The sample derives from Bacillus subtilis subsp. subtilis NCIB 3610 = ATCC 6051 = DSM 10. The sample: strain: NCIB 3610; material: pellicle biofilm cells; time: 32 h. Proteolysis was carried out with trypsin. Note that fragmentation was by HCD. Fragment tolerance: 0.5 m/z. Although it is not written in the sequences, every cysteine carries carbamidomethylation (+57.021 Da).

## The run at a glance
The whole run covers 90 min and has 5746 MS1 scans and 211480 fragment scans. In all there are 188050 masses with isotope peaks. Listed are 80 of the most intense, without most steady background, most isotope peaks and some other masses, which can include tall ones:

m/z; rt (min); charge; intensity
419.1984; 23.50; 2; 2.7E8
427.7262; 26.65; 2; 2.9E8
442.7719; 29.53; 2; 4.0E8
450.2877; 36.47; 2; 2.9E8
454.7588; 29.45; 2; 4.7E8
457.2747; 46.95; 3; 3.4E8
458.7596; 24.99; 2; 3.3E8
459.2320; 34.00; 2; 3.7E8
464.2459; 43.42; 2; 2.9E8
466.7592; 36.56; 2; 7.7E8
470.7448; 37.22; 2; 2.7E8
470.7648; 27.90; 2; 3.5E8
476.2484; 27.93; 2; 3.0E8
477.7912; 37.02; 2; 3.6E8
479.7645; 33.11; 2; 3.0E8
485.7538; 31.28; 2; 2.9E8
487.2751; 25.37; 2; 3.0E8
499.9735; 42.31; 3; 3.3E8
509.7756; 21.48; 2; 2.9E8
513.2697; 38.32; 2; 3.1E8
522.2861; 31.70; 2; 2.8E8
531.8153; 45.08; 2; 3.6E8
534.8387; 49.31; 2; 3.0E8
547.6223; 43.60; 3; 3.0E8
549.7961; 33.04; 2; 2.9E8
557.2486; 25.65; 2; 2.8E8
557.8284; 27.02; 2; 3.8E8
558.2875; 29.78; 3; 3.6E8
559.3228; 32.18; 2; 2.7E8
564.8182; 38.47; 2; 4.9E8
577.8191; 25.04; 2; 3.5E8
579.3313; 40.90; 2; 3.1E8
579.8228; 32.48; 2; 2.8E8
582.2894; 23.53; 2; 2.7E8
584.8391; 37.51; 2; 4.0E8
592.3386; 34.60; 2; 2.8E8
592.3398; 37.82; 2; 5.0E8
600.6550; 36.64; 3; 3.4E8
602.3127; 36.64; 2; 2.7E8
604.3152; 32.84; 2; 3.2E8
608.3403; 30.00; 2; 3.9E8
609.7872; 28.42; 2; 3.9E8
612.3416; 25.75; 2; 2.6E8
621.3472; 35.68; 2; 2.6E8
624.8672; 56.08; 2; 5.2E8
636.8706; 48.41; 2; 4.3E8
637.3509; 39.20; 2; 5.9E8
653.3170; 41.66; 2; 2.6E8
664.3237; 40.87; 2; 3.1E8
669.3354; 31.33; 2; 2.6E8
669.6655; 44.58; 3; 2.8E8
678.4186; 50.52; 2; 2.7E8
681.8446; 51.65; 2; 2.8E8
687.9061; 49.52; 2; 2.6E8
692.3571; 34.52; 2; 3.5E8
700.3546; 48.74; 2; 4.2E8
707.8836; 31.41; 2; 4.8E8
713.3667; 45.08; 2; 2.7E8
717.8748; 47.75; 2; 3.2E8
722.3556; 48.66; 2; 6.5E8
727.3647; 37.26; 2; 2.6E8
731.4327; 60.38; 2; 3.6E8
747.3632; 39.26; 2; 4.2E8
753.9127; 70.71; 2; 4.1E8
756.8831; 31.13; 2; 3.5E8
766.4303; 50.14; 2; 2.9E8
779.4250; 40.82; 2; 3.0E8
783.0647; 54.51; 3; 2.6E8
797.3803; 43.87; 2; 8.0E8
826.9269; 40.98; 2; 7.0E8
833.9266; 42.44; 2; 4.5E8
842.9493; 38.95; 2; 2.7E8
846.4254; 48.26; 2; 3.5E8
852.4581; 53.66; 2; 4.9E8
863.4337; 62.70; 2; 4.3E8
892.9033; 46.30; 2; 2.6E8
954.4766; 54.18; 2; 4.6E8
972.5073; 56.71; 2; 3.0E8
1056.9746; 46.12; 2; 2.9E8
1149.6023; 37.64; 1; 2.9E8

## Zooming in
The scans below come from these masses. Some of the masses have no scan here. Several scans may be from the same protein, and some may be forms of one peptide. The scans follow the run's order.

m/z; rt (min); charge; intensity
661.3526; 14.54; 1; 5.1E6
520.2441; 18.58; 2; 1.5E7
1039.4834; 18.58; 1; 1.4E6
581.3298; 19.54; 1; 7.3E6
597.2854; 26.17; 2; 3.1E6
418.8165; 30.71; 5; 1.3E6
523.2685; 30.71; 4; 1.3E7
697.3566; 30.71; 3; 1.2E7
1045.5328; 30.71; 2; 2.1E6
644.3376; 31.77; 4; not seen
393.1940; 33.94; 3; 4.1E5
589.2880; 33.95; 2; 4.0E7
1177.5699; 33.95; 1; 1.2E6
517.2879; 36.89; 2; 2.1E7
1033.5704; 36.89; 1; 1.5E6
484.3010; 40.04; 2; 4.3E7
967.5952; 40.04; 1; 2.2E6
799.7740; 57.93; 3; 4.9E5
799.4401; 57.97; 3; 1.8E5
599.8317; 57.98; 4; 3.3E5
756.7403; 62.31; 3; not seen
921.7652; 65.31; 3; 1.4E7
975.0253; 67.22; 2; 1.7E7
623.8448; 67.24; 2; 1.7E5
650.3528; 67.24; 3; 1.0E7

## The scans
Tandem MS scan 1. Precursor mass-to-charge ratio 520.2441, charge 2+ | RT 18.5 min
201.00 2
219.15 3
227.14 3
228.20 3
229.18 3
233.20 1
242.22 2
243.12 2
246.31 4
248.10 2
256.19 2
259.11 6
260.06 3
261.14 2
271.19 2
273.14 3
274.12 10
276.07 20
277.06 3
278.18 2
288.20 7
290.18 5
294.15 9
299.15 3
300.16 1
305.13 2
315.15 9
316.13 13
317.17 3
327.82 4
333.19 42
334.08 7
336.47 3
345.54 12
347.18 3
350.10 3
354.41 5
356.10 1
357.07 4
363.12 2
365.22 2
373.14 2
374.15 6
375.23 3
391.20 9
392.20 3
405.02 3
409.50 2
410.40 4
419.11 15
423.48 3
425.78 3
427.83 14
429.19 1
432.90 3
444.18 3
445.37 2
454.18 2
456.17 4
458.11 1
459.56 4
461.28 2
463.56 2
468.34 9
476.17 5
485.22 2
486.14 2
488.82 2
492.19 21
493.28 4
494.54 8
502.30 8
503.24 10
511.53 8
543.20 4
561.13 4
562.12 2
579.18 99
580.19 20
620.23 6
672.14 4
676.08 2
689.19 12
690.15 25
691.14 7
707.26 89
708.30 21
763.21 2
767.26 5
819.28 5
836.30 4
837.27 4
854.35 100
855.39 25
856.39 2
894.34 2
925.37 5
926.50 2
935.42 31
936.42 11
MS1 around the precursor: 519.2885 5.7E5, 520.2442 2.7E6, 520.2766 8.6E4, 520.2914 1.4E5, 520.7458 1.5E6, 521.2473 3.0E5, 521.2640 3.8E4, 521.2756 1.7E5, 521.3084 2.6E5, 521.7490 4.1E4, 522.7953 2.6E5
Proposed peptides: {"NAFQSTTDR": "99%"}
Peak assignments: y(3) (391.20) | y(4) (492.19) | y(5) (579.18) | y(6) (707.26) | y(7) (854.35) | y(7)²⁺ (427.83) | y(8) (925.37) | b(3) (333.19) | y(3)-NH3 (374.15) | y(6)-H2O (689.19) | y(7)-H2O (836.30) | b(3)-H2O (315.15) | b(3)-NH3 (316.13) | b(4)-NH3 (444.18) | p-H2O²⁺ (511.53) | y(3) M+1 (392.20) | y(4) M+1 (493.28) | y(5) M+1 (580.19) | y(6) M+1 (708.30) | y(7) M+1 (855.39) | y(8) M+1 (926.50)

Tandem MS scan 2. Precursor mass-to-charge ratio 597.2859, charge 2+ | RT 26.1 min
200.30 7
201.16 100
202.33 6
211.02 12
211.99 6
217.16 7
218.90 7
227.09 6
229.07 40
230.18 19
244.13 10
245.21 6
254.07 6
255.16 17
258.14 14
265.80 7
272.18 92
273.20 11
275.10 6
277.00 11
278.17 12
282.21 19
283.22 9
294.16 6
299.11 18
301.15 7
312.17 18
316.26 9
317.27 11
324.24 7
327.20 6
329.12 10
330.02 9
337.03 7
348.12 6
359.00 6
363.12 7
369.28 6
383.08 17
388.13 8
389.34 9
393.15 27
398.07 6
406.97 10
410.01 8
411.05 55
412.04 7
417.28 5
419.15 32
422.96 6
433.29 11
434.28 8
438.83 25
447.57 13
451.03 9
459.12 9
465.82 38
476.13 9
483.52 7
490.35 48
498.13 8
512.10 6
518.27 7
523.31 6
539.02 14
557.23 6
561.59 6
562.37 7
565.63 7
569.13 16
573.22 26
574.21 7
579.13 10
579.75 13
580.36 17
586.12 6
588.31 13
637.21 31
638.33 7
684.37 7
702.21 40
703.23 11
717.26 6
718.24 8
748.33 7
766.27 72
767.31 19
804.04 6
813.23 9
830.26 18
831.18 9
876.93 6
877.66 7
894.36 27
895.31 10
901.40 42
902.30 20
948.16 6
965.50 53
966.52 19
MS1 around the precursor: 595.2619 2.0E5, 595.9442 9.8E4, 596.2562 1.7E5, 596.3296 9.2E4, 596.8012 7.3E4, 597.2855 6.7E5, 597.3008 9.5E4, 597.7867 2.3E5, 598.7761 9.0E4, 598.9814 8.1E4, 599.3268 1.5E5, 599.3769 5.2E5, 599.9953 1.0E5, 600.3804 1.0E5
Proposed peptides: {"EVAQEM[+15.9949]AFPR": "99%"}
Peak assignments: y(3) (419.15) | y(4) (490.35) | y(5) (637.21) | y(6) (766.27) | y(7) (894.36) | y(8) (965.50) | b(2) (229.07) | b(5) (557.23) | y(2)-H2O (254.07) | y(6)-H2O (748.33) | b(2)-H2O (211.02) | b(4)-NH3 (411.05) | a(2) (201.16) | y(2) or a(3) (272.18) | p-H2O²⁺ (588.31) | b(4)-NH3 M+1 (412.04) | y(5) M+1 (638.33) | y(6) M+1 (767.31) | y(7) M+1 (895.31) | y(8) M+1 (966.52)

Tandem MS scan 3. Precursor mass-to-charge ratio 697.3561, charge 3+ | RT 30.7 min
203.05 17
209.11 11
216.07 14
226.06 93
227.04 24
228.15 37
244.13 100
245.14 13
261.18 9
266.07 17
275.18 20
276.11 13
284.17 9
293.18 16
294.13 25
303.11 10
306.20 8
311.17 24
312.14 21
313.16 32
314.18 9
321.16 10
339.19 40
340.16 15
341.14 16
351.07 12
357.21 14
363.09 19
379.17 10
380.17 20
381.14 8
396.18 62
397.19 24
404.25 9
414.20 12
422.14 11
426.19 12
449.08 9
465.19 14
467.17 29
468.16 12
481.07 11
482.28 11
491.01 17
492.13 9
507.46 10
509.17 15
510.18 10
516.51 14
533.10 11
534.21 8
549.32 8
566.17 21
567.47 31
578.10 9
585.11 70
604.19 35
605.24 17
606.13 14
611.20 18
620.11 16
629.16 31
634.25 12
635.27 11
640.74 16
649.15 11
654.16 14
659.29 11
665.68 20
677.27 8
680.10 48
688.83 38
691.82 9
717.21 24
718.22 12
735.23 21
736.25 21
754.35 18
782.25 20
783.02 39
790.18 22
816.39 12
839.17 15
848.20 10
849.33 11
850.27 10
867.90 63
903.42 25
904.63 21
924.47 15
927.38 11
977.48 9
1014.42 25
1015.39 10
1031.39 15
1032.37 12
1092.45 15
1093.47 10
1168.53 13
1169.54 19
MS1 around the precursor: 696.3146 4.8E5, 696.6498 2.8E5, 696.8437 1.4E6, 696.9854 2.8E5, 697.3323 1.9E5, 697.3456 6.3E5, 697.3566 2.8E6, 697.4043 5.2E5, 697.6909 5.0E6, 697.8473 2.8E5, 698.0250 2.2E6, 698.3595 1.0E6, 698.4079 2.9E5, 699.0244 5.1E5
Proposed peptides: {"ENLGLGIPQHQSVLHSSHH": "99%"}
Peak assignments: y(2) (293.18) | y(3) (380.17) | y(4) (467.17) | y(5) (604.19) | y(6) (717.21) | y(7) (816.39) | y(8) (903.42) | y(9) (1031.39) | y(9)²⁺ (516.51) | y(10) (1168.53) | y(10)²⁺ (585.11) | y(15)²⁺ (839.17) | y(16)²⁺ (867.90) | b(2) (244.13) | b(3) (357.21) | b(4) (414.20) | b(2)-H2O (226.06) | b(3)-H2O (339.19) | b(4)-H2O (396.18) | a(2) (216.07) | y(4) M+1 (468.16) | y(5) M+1 (605.24) | y(6) M+1 (718.22) | y(9) M+1 (1032.37)

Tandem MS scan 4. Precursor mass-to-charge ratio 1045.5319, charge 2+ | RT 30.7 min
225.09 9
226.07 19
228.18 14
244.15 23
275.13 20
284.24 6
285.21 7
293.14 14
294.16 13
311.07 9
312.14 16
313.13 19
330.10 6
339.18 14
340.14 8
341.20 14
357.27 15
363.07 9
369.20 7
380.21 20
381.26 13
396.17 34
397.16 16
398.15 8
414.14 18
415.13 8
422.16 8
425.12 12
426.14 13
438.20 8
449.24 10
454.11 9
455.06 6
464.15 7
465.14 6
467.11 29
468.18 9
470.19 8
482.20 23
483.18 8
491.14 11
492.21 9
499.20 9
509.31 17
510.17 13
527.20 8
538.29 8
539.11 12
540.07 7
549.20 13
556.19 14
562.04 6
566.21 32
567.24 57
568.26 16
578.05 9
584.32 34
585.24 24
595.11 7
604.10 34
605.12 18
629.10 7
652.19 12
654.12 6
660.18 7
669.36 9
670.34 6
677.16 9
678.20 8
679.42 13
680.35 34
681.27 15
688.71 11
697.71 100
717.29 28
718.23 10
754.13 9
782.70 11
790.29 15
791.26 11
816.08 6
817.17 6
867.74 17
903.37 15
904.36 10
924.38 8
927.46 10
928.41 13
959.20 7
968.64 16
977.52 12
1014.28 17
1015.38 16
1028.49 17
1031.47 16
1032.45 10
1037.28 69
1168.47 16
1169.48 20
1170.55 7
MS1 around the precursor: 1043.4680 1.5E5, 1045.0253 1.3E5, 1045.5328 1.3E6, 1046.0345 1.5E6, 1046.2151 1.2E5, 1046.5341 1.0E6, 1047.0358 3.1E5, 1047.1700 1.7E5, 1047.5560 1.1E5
Same neutral mass as scan 3, at another charge and at about the same time. Recurring here: that scan's y(2), y(3), y(4), y(5), y(6), y(8), y(9) and y(10).
Proposed peptides: {"ENLGLGIPQHQSVLHSSHH": "99%"}
Peak assignments: y(2) (293.14) | y(3) (380.21) | y(4) (467.11) | y(5) (604.10) | y(6) (717.29) | y(8) (903.37) | y(9) (1031.47) | y(10) (1168.47) | b(2) (244.15) | b(3) (357.27) | b(4) (414.14) | b(5) (527.20) | b(6) (584.32) | y(2)-H2O (275.13) | b(2)-H2O (226.07) | b(3)-H2O (339.18) | b(4)-H2O (396.17) | b(5)-H2O (509.31) | b(6)-H2O (566.21) | b(6)-NH3 (567.24) | b(7)-H2O (679.42) | b(7)-NH3 (680.35) | a(5) (499.20) | a(7) (669.36) | y(12)²⁺ or b(7) (697.71) | y(4) M+1 (468.18) | b(6)-NH3 M+1 (568.26) | b(7)-NH3 M+1 (681.27) | y(6) M+1 (718.23) | y(8) M+1 (904.36) | y(9) M+1 (1032.45)

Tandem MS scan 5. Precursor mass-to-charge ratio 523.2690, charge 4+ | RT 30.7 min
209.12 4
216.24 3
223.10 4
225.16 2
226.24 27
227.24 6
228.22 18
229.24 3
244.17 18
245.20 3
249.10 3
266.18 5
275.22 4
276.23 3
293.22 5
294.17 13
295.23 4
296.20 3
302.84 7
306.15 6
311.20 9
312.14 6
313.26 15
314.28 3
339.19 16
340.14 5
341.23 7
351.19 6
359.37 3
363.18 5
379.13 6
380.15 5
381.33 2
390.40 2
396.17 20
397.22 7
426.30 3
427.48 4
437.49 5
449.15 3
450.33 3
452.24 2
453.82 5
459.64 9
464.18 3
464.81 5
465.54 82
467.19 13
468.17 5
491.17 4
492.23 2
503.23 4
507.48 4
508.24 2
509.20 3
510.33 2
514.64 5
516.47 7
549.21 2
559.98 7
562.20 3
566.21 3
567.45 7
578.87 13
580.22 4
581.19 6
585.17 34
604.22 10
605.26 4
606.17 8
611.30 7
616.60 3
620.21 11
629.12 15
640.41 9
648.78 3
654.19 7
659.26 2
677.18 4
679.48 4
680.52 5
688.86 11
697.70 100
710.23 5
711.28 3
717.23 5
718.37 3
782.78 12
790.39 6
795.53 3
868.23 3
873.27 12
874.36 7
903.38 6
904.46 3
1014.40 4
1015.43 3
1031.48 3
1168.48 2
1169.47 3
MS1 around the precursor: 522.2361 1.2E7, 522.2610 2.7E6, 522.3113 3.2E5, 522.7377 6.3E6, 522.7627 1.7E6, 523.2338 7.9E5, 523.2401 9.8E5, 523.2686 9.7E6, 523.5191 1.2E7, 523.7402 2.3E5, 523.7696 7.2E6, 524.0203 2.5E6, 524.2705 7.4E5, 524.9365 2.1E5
The same neutral mass as scan 3, at another charge and at about the same time. The peaks in common include scan 3's b(2), y(2), y(4), y(5), y(8), y(9) and y(10)²⁺.
Proposed peptides: {"ENLGLGIPQHQSVLHSSHH": "99%"}
Peak assignments: y(2) (293.22) | y(4) (467.19) | y(5) (604.22) | y(8) (903.38) | y(9) (1031.48) | y(10)²⁺ (585.17) | y(12)²⁺ (697.70) | y(12)³⁺ (465.54) | y(14)²⁺ (782.78) | y(16)³⁺ (578.87) | b(2) (244.17) | b(2)-H2O (226.24) | b(3)-H2O (339.19) | b(4)-H2O (396.17) | b(12)-H2O²⁺ (629.12) | y(4) M+1 (468.17) | y(5) M+1 (605.26) | y(8) M+1 (904.46)

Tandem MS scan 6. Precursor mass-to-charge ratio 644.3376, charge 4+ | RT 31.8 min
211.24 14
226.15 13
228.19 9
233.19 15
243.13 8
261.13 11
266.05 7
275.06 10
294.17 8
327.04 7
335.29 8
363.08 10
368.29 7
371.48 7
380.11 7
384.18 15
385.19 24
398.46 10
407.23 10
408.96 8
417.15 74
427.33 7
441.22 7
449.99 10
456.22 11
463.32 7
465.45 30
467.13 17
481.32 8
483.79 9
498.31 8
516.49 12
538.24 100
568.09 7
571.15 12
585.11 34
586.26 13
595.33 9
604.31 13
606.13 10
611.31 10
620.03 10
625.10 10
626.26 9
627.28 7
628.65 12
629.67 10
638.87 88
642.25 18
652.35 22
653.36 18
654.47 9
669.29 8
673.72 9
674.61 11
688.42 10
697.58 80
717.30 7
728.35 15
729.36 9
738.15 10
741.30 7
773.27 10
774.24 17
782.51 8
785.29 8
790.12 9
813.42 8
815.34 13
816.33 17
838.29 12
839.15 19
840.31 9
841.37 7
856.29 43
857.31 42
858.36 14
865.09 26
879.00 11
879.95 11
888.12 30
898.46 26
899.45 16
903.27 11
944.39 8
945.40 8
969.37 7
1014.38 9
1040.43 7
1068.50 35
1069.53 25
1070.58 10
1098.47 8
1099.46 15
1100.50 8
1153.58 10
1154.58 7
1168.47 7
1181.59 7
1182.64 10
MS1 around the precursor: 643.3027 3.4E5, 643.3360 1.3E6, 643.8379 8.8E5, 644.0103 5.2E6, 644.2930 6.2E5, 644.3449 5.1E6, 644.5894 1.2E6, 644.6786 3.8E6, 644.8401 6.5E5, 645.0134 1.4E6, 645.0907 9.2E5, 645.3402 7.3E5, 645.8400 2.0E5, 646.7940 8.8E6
Against scan 4, the neutral mass is about 484.27 Da heavier. Shared peaks include that scan's y(3), y(4), y(5), y(6), y(8) and y(10). Shifted by that mass: scan 4's b(2) to 728.35 (b(7) here), b(4) to 898.46 (b(9) here), b(6) to 1068.50 (b(11) here).
Proposed peptides: {"GGTLRENLGLGIPQHQSVLHSSHH": "99%"}
Peak assignments: y(3) (380.11) | y(4) (467.13) | y(5) (604.31) | y(6) (717.30) | y(7) (816.33) | y(8) (903.27) | y(10) (1168.47) | y(12)³⁺ (465.45) | y(14)²⁺ (782.51) | y(15)²⁺ (839.15) | b(5)²⁺ (243.13) | b(7) (728.35) | b(9) (898.46) | b(11) (1068.50) | b(12) (1181.59) | y(2)-H2O (275.06) | y(9)-NH3 (1014.38) | a(8) (813.42) | y(12)²⁺ or y(19)³⁺ (697.58) | b(9) M+1 (899.45) | b(11) M+1 (1069.53)

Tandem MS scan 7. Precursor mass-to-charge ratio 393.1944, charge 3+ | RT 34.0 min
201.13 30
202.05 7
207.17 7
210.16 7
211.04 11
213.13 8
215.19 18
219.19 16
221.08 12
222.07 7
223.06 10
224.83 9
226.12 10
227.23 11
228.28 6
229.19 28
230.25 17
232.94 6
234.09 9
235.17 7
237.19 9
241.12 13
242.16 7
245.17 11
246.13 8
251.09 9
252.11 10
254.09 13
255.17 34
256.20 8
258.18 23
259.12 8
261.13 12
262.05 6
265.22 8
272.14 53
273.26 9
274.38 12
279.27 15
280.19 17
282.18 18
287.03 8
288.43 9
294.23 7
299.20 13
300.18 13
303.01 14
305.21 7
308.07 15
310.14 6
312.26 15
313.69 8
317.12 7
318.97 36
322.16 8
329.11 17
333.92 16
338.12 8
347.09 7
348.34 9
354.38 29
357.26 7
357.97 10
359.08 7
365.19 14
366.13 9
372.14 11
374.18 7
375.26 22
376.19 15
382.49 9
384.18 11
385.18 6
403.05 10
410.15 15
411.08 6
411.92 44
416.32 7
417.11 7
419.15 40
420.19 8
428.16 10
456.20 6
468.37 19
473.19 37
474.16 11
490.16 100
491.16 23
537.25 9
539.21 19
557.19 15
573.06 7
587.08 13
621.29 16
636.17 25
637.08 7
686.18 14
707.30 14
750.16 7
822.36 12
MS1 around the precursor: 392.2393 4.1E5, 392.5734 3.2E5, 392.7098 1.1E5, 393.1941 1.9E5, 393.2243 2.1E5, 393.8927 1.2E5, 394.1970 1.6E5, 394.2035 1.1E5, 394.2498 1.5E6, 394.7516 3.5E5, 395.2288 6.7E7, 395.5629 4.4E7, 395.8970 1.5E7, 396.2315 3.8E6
Relative to scan 2, the neutral mass is about 16.00 Da lighter. Recurring here: scan 2's b(2), b(5), y(3) and y(4). Moved by the same mass: that scan's y(5) to 621.29.
Proposed peptides: {"EVAQEMAFPR": "99%"}
Peak assignments: y(2) (272.14) | y(3) (419.15) | y(4) (490.16) | y(5) (621.29) | b(2) (229.19) | b(4) (428.16) | b(5) (557.19) | b(5)²⁺ (279.27) | y(4)-NH3 (473.19) | b(2)-H2O (211.04) | b(4)-H2O (410.15) | a(2) (201.13) | y(3) M+1 (420.19) | y(4)-NH3 M+1 (474.16) | y(4) M+1 (491.16)

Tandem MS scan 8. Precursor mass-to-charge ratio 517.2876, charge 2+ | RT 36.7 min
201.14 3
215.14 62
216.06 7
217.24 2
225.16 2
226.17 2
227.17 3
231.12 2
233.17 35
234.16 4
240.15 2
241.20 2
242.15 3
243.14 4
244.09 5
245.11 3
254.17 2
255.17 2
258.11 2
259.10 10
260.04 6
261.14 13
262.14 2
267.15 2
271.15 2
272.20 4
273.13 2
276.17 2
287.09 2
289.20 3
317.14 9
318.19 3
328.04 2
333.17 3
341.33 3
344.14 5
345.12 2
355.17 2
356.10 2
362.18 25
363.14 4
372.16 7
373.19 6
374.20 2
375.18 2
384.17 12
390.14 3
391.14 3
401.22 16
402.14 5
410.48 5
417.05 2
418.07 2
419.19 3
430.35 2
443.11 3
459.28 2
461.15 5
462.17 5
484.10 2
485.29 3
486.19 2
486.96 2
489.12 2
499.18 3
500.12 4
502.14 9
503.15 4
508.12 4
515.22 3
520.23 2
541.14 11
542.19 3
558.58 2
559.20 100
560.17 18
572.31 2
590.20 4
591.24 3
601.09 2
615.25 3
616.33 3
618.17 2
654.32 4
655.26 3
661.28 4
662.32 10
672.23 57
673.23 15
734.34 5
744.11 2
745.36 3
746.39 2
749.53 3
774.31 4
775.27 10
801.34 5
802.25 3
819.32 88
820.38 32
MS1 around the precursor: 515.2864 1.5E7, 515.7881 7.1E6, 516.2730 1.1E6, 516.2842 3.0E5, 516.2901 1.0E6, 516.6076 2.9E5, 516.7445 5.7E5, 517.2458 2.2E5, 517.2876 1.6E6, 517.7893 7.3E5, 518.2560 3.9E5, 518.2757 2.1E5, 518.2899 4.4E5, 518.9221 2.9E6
Proposed peptides: {"TLFIGTPER": "98%"}
Peak assignments: y(3) (401.22) | y(4) (502.14) | y(5) (559.20) | y(6) (672.23) | y(7) (819.32) | b(2) (215.14) | b(3) (362.18) | y(2)-NH3 (287.09) | y(3)-NH3 (384.17) | y(5)-H2O (541.14) | y(6)-H2O (654.32) | y(7)-H2O (801.34) | b(3)-H2O (344.14) | b(6)-H2O (615.25) | b(3) M+1 (363.14) | y(3) M+1 (402.14) | y(5) M+1 (560.17) | y(6) M+1 (673.23) | y(7) M+1 (820.38)

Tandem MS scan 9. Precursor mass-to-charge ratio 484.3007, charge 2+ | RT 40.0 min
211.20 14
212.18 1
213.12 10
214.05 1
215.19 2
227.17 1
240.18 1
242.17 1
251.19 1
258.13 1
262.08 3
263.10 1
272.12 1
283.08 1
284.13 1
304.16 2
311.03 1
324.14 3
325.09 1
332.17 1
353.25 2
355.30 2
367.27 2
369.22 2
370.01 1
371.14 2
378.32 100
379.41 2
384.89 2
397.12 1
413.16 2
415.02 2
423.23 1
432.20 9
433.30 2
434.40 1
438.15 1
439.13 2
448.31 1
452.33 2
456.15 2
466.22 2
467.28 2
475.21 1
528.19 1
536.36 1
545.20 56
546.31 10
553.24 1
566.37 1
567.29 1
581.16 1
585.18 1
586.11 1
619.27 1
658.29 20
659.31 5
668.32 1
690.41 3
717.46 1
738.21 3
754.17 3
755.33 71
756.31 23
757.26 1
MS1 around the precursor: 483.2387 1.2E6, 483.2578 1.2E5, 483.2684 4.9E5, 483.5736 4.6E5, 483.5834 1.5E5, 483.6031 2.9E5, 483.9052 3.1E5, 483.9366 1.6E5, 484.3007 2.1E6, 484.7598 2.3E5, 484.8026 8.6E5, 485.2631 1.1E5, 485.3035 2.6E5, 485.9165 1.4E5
Proposed peptides: {"VIPILQER": "99%"}
Peak assignments: y(2) (304.16) | y(3) (432.20) | y(4) (545.20) | y(5) (658.29) | y(6) (755.33) | y(6)²⁺ (378.32) | b(2) (213.12) | y(3) M+1 (433.30) | y(4) M+1 (546.31) | y(5) M+1 (659.31) | y(6) M+1 (756.31)

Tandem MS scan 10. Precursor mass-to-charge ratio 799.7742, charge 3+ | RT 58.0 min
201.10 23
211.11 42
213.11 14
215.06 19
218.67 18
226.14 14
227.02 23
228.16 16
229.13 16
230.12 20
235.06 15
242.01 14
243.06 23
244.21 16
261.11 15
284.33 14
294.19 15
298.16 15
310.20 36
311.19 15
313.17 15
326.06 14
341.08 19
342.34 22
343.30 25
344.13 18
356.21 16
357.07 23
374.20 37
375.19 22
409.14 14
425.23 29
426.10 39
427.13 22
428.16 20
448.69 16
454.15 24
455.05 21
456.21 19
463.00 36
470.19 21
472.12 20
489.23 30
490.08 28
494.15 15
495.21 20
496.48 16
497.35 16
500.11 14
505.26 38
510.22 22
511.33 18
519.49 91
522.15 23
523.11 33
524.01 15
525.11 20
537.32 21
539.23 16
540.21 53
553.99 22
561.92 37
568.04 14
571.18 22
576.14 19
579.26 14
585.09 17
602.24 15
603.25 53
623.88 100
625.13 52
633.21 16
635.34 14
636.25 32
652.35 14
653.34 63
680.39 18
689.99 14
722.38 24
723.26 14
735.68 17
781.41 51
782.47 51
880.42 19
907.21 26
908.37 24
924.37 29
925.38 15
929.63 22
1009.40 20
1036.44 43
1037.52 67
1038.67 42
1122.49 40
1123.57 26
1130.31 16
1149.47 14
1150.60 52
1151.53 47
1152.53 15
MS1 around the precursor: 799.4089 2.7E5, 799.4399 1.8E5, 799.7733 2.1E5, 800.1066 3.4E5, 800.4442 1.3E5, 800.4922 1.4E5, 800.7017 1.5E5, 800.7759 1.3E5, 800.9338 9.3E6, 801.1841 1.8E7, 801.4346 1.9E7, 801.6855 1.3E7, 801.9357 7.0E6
Proposed peptides: {"KYREFAELIPIENAVTYLAR isolated at M+1": "75%"}
Peak assignments: y(4) (522.15) | y(6) (722.38) | y(9) (1036.44) | y(10) (1149.47) | y(11)²⁺ (623.88) | b(7) (924.37) | b(7)²⁺ (463.00) | b(8) (1037.52) | b(8)²⁺ (519.49) | b(9) (1150.60) | y(2)-NH3 (229.13) | y(12)²⁺ or b(17)³⁺ (680.39) | y(6) M+1 (723.26) | b(7) M+1 (925.38) | b(8) M+1 (1038.67) | b(9) M+1 (1151.53)

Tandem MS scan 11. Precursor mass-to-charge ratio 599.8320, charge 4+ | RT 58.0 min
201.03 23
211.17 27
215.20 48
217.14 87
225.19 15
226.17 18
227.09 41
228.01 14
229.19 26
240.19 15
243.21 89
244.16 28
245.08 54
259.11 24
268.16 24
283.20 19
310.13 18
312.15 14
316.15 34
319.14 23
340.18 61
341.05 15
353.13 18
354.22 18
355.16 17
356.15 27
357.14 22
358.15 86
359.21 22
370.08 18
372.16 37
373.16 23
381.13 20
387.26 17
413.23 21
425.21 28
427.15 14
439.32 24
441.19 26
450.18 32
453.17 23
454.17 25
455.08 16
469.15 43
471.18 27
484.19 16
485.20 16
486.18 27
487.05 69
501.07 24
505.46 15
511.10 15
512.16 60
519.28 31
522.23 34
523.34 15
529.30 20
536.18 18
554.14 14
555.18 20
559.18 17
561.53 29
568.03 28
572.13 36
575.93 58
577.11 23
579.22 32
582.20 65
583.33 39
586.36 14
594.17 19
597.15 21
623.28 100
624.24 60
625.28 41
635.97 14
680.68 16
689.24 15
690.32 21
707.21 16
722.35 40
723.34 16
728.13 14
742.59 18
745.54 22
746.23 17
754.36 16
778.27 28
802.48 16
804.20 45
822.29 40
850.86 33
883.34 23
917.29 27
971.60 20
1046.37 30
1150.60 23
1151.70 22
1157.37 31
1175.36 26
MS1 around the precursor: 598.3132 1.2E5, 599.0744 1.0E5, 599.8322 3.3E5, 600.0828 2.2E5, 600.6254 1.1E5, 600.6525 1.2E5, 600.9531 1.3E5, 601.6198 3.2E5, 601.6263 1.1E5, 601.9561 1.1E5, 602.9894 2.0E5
Proposed peptides: {"KYREFAELIPIENAVTYLAR": "99%"}
Peak assignments: y(4) (522.23) | y(5) (623.28) | y(6) (722.35) | b(9) (1150.60) | b(12)²⁺ (745.54) | b(13)²⁺ (802.48) | b(4)-H2O or b(14)³⁺ (559.18) | y(12)²⁺ or b(11)²⁺ (680.68) | y(4) M+1 (523.34) | y(6) M+1 (723.34)

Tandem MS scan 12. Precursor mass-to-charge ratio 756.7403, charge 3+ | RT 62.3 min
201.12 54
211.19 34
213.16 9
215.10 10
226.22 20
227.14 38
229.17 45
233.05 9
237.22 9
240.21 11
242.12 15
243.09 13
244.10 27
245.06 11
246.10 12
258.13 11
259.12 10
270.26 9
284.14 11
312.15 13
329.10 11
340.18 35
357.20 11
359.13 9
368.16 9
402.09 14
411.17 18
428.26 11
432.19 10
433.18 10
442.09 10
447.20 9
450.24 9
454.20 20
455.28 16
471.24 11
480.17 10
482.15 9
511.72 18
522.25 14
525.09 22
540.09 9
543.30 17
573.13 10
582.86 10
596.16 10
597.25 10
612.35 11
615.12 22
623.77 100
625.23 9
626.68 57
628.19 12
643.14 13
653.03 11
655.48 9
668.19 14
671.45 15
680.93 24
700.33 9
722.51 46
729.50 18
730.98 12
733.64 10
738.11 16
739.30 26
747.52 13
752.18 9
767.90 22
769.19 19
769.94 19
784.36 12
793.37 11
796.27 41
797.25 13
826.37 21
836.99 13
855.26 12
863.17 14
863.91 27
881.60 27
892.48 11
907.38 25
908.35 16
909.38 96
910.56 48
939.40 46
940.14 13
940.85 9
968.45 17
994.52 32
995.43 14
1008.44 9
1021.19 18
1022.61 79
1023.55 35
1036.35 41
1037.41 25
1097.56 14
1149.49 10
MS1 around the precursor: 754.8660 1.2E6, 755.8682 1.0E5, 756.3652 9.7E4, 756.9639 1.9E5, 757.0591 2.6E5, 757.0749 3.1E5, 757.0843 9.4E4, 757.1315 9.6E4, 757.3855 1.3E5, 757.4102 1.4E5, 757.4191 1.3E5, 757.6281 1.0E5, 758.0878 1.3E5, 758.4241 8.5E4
Compared with scan 11, this peptide measures about 128.10 Da lighter. Shared peaks include scan 11's y(4) and y(6). Shifted by that mass: scan 11's b(9) to 1022.61 (b(8) here).
Proposed peptides: {"YREFAELIPIENAVTYLAR": "99%"}
Peak assignments: y(2) (246.10) | y(3) (359.13) | y(4) (522.25) | y(6) (722.51) | y(7) (793.37) | y(8) (907.38) | y(9) (1036.35) | y(10) (1149.49) | y(11)²⁺ (623.77) | y(15)²⁺ (836.99) | b(4) (596.16) | b(6) (796.27) | b(7) (909.38) | b(8) (1022.61) | b(8)²⁺ (511.72) | b(6) M+1 (797.25) | y(8) M+1 (908.35) | b(8) M+1 (1023.55) | y(9) M+1 (1037.41)

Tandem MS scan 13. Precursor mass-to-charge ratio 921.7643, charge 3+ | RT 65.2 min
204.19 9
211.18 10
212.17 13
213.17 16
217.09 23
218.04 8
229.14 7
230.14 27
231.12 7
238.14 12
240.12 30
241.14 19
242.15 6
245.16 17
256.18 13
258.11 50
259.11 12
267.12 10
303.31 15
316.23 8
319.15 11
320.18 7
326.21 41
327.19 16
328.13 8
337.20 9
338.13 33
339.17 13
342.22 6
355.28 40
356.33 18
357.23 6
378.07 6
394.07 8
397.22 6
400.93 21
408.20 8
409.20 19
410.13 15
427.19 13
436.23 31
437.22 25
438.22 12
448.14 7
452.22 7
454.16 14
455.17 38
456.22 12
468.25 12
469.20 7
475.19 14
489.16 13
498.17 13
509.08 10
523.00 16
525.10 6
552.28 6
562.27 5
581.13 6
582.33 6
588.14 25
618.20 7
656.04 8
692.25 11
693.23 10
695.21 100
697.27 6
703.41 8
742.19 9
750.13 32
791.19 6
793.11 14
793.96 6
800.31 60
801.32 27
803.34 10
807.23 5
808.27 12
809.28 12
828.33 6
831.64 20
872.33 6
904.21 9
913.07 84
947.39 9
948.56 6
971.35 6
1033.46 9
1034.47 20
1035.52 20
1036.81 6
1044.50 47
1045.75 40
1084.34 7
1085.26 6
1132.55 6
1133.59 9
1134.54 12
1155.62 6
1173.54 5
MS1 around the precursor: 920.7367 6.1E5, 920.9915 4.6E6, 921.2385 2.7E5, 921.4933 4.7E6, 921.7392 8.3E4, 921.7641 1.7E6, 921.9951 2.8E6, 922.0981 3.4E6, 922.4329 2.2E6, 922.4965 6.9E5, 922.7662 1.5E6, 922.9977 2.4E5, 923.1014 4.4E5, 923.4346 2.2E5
Proposed peptides: {"FFDDYDLSVYPLDEPFPDIGDVGK": "99%"}
Peak assignments: y(2) (204.19) | y(3) (303.31) | y(5) (475.19) | y(5)²⁺ (238.14) | y(6) (588.14) | y(7) (703.41) | y(8) (800.31) | y(9) (947.39) | y(10) (1044.50) | y(14)²⁺ (750.13) | y(15)²⁺ (831.64) | b(4) (525.10) | b(6) (803.34) | y(11)-H2O (1155.62) | b(9)-H2O (1084.34) | a(2) (267.12) | y(8) M+1 (801.32) | y(9) M+1 (948.56)

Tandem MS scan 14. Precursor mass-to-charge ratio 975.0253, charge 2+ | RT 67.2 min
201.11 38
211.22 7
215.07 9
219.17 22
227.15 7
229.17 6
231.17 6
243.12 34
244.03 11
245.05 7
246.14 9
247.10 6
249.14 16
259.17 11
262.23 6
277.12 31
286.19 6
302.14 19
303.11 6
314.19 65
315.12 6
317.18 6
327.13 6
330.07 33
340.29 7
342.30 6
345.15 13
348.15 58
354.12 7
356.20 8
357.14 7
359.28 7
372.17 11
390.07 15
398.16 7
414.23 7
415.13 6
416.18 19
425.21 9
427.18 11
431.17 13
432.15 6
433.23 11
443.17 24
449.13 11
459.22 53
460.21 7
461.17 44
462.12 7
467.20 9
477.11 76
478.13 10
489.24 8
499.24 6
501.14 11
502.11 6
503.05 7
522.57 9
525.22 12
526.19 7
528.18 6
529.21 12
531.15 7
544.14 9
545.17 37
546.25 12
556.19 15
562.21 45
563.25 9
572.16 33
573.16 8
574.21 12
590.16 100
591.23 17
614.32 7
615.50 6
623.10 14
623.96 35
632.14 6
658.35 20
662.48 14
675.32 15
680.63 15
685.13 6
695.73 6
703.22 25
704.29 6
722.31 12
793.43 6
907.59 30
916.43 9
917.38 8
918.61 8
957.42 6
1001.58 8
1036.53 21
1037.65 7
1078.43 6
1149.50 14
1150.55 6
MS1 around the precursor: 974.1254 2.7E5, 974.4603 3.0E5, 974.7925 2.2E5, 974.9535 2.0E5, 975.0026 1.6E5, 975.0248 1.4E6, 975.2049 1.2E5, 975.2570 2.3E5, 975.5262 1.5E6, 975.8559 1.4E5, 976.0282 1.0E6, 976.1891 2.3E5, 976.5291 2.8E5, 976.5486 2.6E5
Compared with scan 12, this peptide measures about 319.16 Da lighter. Recurring here: that scan's y(2), y(3), y(6), y(7), y(8), y(9), y(10) and y(11)²⁺. Moved by the same mass: that scan's b(4) to 277.12 (b(2) here), b(6) to 477.11 (b(4) here), b(7) to 590.16 (b(5) here), b(8) to 703.22 (b(6) here).
Proposed peptides: {"EFAELIPIENAVTYLAR": "99%"}
Peak assignments: y(2) (246.14) | y(3) (359.28) | y(5) (623.10) | y(6) (722.31) | y(7) (793.43) | y(8) (907.59) | y(9) (1036.53) | y(10) (1149.50) | y(11)²⁺ (623.96) | y(12)²⁺ (680.63) | b(2) (277.12) | b(3) (348.15) | b(4) (477.11) | b(5) (590.16) | b(6) (703.22) | y(2)-NH3 (229.17) | y(3)-NH3 (342.30) | b(2)-H2O (259.17) | b(3)-H2O (330.07) | b(4)-H2O (459.22) | b(5)-H2O (572.16) | a(2) (249.14) | a(4) (449.13) | a(5) (562.21) | a(6) (675.32) | b(4)-H2O M+1 (460.21) | b(4) M+1 (478.13) | b(5)-H2O M+1 (573.16) | b(5) M+1 (591.23) | b(6) M+1 (704.29) | y(9) M+1 (1037.65) | y(10) M+1 (1150.55)

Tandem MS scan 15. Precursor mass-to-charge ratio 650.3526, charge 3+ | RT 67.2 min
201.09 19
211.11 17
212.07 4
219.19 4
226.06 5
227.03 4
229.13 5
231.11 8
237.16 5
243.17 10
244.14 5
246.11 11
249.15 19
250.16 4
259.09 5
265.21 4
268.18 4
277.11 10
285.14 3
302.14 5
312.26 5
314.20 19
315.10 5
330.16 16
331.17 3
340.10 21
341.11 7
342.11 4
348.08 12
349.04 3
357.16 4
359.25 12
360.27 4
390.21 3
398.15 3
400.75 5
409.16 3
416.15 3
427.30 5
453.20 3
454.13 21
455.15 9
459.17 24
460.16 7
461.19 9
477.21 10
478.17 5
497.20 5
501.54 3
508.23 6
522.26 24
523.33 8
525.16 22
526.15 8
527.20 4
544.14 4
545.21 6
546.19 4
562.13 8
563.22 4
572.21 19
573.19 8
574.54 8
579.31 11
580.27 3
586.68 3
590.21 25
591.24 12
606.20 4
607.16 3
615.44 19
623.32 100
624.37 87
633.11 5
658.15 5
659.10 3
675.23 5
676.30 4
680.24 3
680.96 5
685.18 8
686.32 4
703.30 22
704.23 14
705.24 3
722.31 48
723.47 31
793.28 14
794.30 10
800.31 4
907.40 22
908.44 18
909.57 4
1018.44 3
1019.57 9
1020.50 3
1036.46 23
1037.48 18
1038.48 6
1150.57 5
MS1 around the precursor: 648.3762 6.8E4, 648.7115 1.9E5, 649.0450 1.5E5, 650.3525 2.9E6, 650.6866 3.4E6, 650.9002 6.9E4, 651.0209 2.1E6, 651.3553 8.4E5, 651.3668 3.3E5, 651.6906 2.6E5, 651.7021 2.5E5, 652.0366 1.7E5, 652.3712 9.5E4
Same neutral mass as scan 14, at another charge and at about the same time. Shared peaks include that scan's b(6), y(2), y(3), y(5), y(6), y(7), y(8) and y(9).
Proposed peptides: {"EFAELIPIENAVTYLAR": "99%"}
Peak assignments: y(2) (246.11) | y(3) (359.25) | y(4) (522.26) | y(5) (623.32) | y(6) (722.31) | y(7) (793.28) | y(8) (907.40) | y(8)²⁺ (454.13) | y(9) (1036.46) | b(2) (277.11) | b(3) (348.08) | b(4) (477.21) | b(5) (590.21) | b(6) (703.30) | b(7) (800.31) | b(3)-H2O (330.16) | b(4)-H2O (459.17) | b(5)-H2O (572.21) | a(2) (249.15) | y(3) M+1 (360.27) | b(4)-H2O M+1 (460.16) | y(4) M+1 (523.33) | b(5)-H2O M+1 (573.19) | b(5) M+1 (591.24) | y(9) M+1 (1037.48)

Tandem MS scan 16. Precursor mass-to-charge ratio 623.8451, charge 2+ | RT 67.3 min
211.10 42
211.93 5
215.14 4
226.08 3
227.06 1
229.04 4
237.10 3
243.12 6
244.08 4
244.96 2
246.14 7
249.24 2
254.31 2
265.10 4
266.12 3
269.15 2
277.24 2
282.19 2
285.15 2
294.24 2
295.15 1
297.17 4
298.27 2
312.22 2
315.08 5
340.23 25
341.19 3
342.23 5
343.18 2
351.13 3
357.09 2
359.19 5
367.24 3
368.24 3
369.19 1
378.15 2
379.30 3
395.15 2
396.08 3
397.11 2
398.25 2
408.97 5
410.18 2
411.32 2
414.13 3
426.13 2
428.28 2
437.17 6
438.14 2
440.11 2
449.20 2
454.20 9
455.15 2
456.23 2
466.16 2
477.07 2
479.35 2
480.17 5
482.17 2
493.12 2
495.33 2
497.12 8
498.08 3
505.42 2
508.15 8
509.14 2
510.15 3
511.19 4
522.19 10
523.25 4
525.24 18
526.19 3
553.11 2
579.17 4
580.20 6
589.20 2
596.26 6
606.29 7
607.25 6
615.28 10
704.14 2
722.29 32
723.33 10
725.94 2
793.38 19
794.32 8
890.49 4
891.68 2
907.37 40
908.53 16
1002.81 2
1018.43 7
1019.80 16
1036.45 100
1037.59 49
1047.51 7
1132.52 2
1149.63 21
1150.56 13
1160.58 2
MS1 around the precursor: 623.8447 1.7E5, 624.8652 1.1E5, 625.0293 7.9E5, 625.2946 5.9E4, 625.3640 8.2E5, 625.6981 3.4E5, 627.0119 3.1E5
Against scan 15, this peptide measures about 702.36 Da lighter. The two peak together, so the shorter may have broken off the longer in the ion source. Recurring here: that scan's y(2), y(3), y(4), y(6), y(7), y(8) and y(9).
Proposed peptides: {"PIENAVTYLAR": "99%"}
Peak assignments: y(2) (246.14) | y(3) (359.19) | y(4) (522.19) | y(6) (722.29) | y(7) (793.38) | y(8) (907.37) | y(9) (1036.45) | y(10) (1149.63) | b(2) (211.10) | b(3) (340.23) | b(4) (454.20) | b(5) (525.24) | y(3)-NH3 (342.23) | y(8)-NH3 (890.49) | y(9)-H2O (1018.43) | b(4)-NH3 (437.17) | b(5)-NH3 (508.15) | a(6) (596.26) | b(4)-NH3 M+1 (438.14) | b(4) M+1 (455.15) | b(5)-NH3 M+1 (509.14) | y(4) M+1 (523.25) | b(5) M+1 (526.19) | y(6) M+1 (723.33) | y(7) M+1 (794.32) | y(8)-NH3 M+1 (891.68) | y(8) M+1 (908.53) | y(9) M+1 (1037.59) | y(10) M+1 (1150.56)

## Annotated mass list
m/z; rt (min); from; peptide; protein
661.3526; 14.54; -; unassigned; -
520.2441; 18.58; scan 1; NAFQSTTDR; cmoJ
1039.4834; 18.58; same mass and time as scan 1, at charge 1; NAFQSTTDR; cmoJ
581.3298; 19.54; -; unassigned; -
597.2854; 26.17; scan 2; EVAQEM[+15.9949]AFPR; cmoJ
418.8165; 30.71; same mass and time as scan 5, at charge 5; ENLGLGIPQHQSVLHSSHH; cmoJ
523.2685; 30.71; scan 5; ENLGLGIPQHQSVLHSSHH; cmoJ
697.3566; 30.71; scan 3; ENLGLGIPQHQSVLHSSHH; cmoJ
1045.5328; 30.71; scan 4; ENLGLGIPQHQSVLHSSHH; cmoJ
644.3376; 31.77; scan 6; GGTLRENLGLGIPQHQSVLHSSHH; cmoJ
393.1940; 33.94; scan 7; EVAQEMAFPR; cmoJ
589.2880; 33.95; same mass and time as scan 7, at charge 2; EVAQEMAFPR; cmoJ
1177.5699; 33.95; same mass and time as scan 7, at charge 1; EVAQEMAFPR; cmoJ
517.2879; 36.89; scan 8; TLFIGTPER; cmoJ
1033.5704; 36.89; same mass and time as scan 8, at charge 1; TLFIGTPER; cmoJ
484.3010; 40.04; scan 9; VIPILQER; cmoJ
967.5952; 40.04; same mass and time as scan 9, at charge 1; VIPILQER; cmoJ
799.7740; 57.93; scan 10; KYREFAELIPIENAVTYLAR isolated at M+1 (uncertain); cmoJ, if the peptide is right
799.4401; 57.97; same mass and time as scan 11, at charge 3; KYREFAELIPIENAVTYLAR; cmoJ
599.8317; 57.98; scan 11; KYREFAELIPIENAVTYLAR; cmoJ
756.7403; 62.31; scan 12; YREFAELIPIENAVTYLAR; cmoJ
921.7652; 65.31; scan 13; FFDDYDLSVYPLDEPFPDIGDVGK; cmoJ
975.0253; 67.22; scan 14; EFAELIPIENAVTYLAR; cmoJ
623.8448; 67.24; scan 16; PIENAVTYLAR; cmoJ
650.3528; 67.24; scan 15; EFAELIPIENAVTYLAR; cmoJ

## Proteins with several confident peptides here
- Scans 1, 2, 3, 4, 5, 6, 7, 8, 9, 11, 12, 13, 14, 15 and 16: 11 peptides of N-acetyl-S-alkylcysteine sulfoxide monooxygenase (cmoJ, O34974). These scans cover residues 285-337, 351-369, 403-410 and 419-442 of its 442 residues. Scan 10 may belong here too.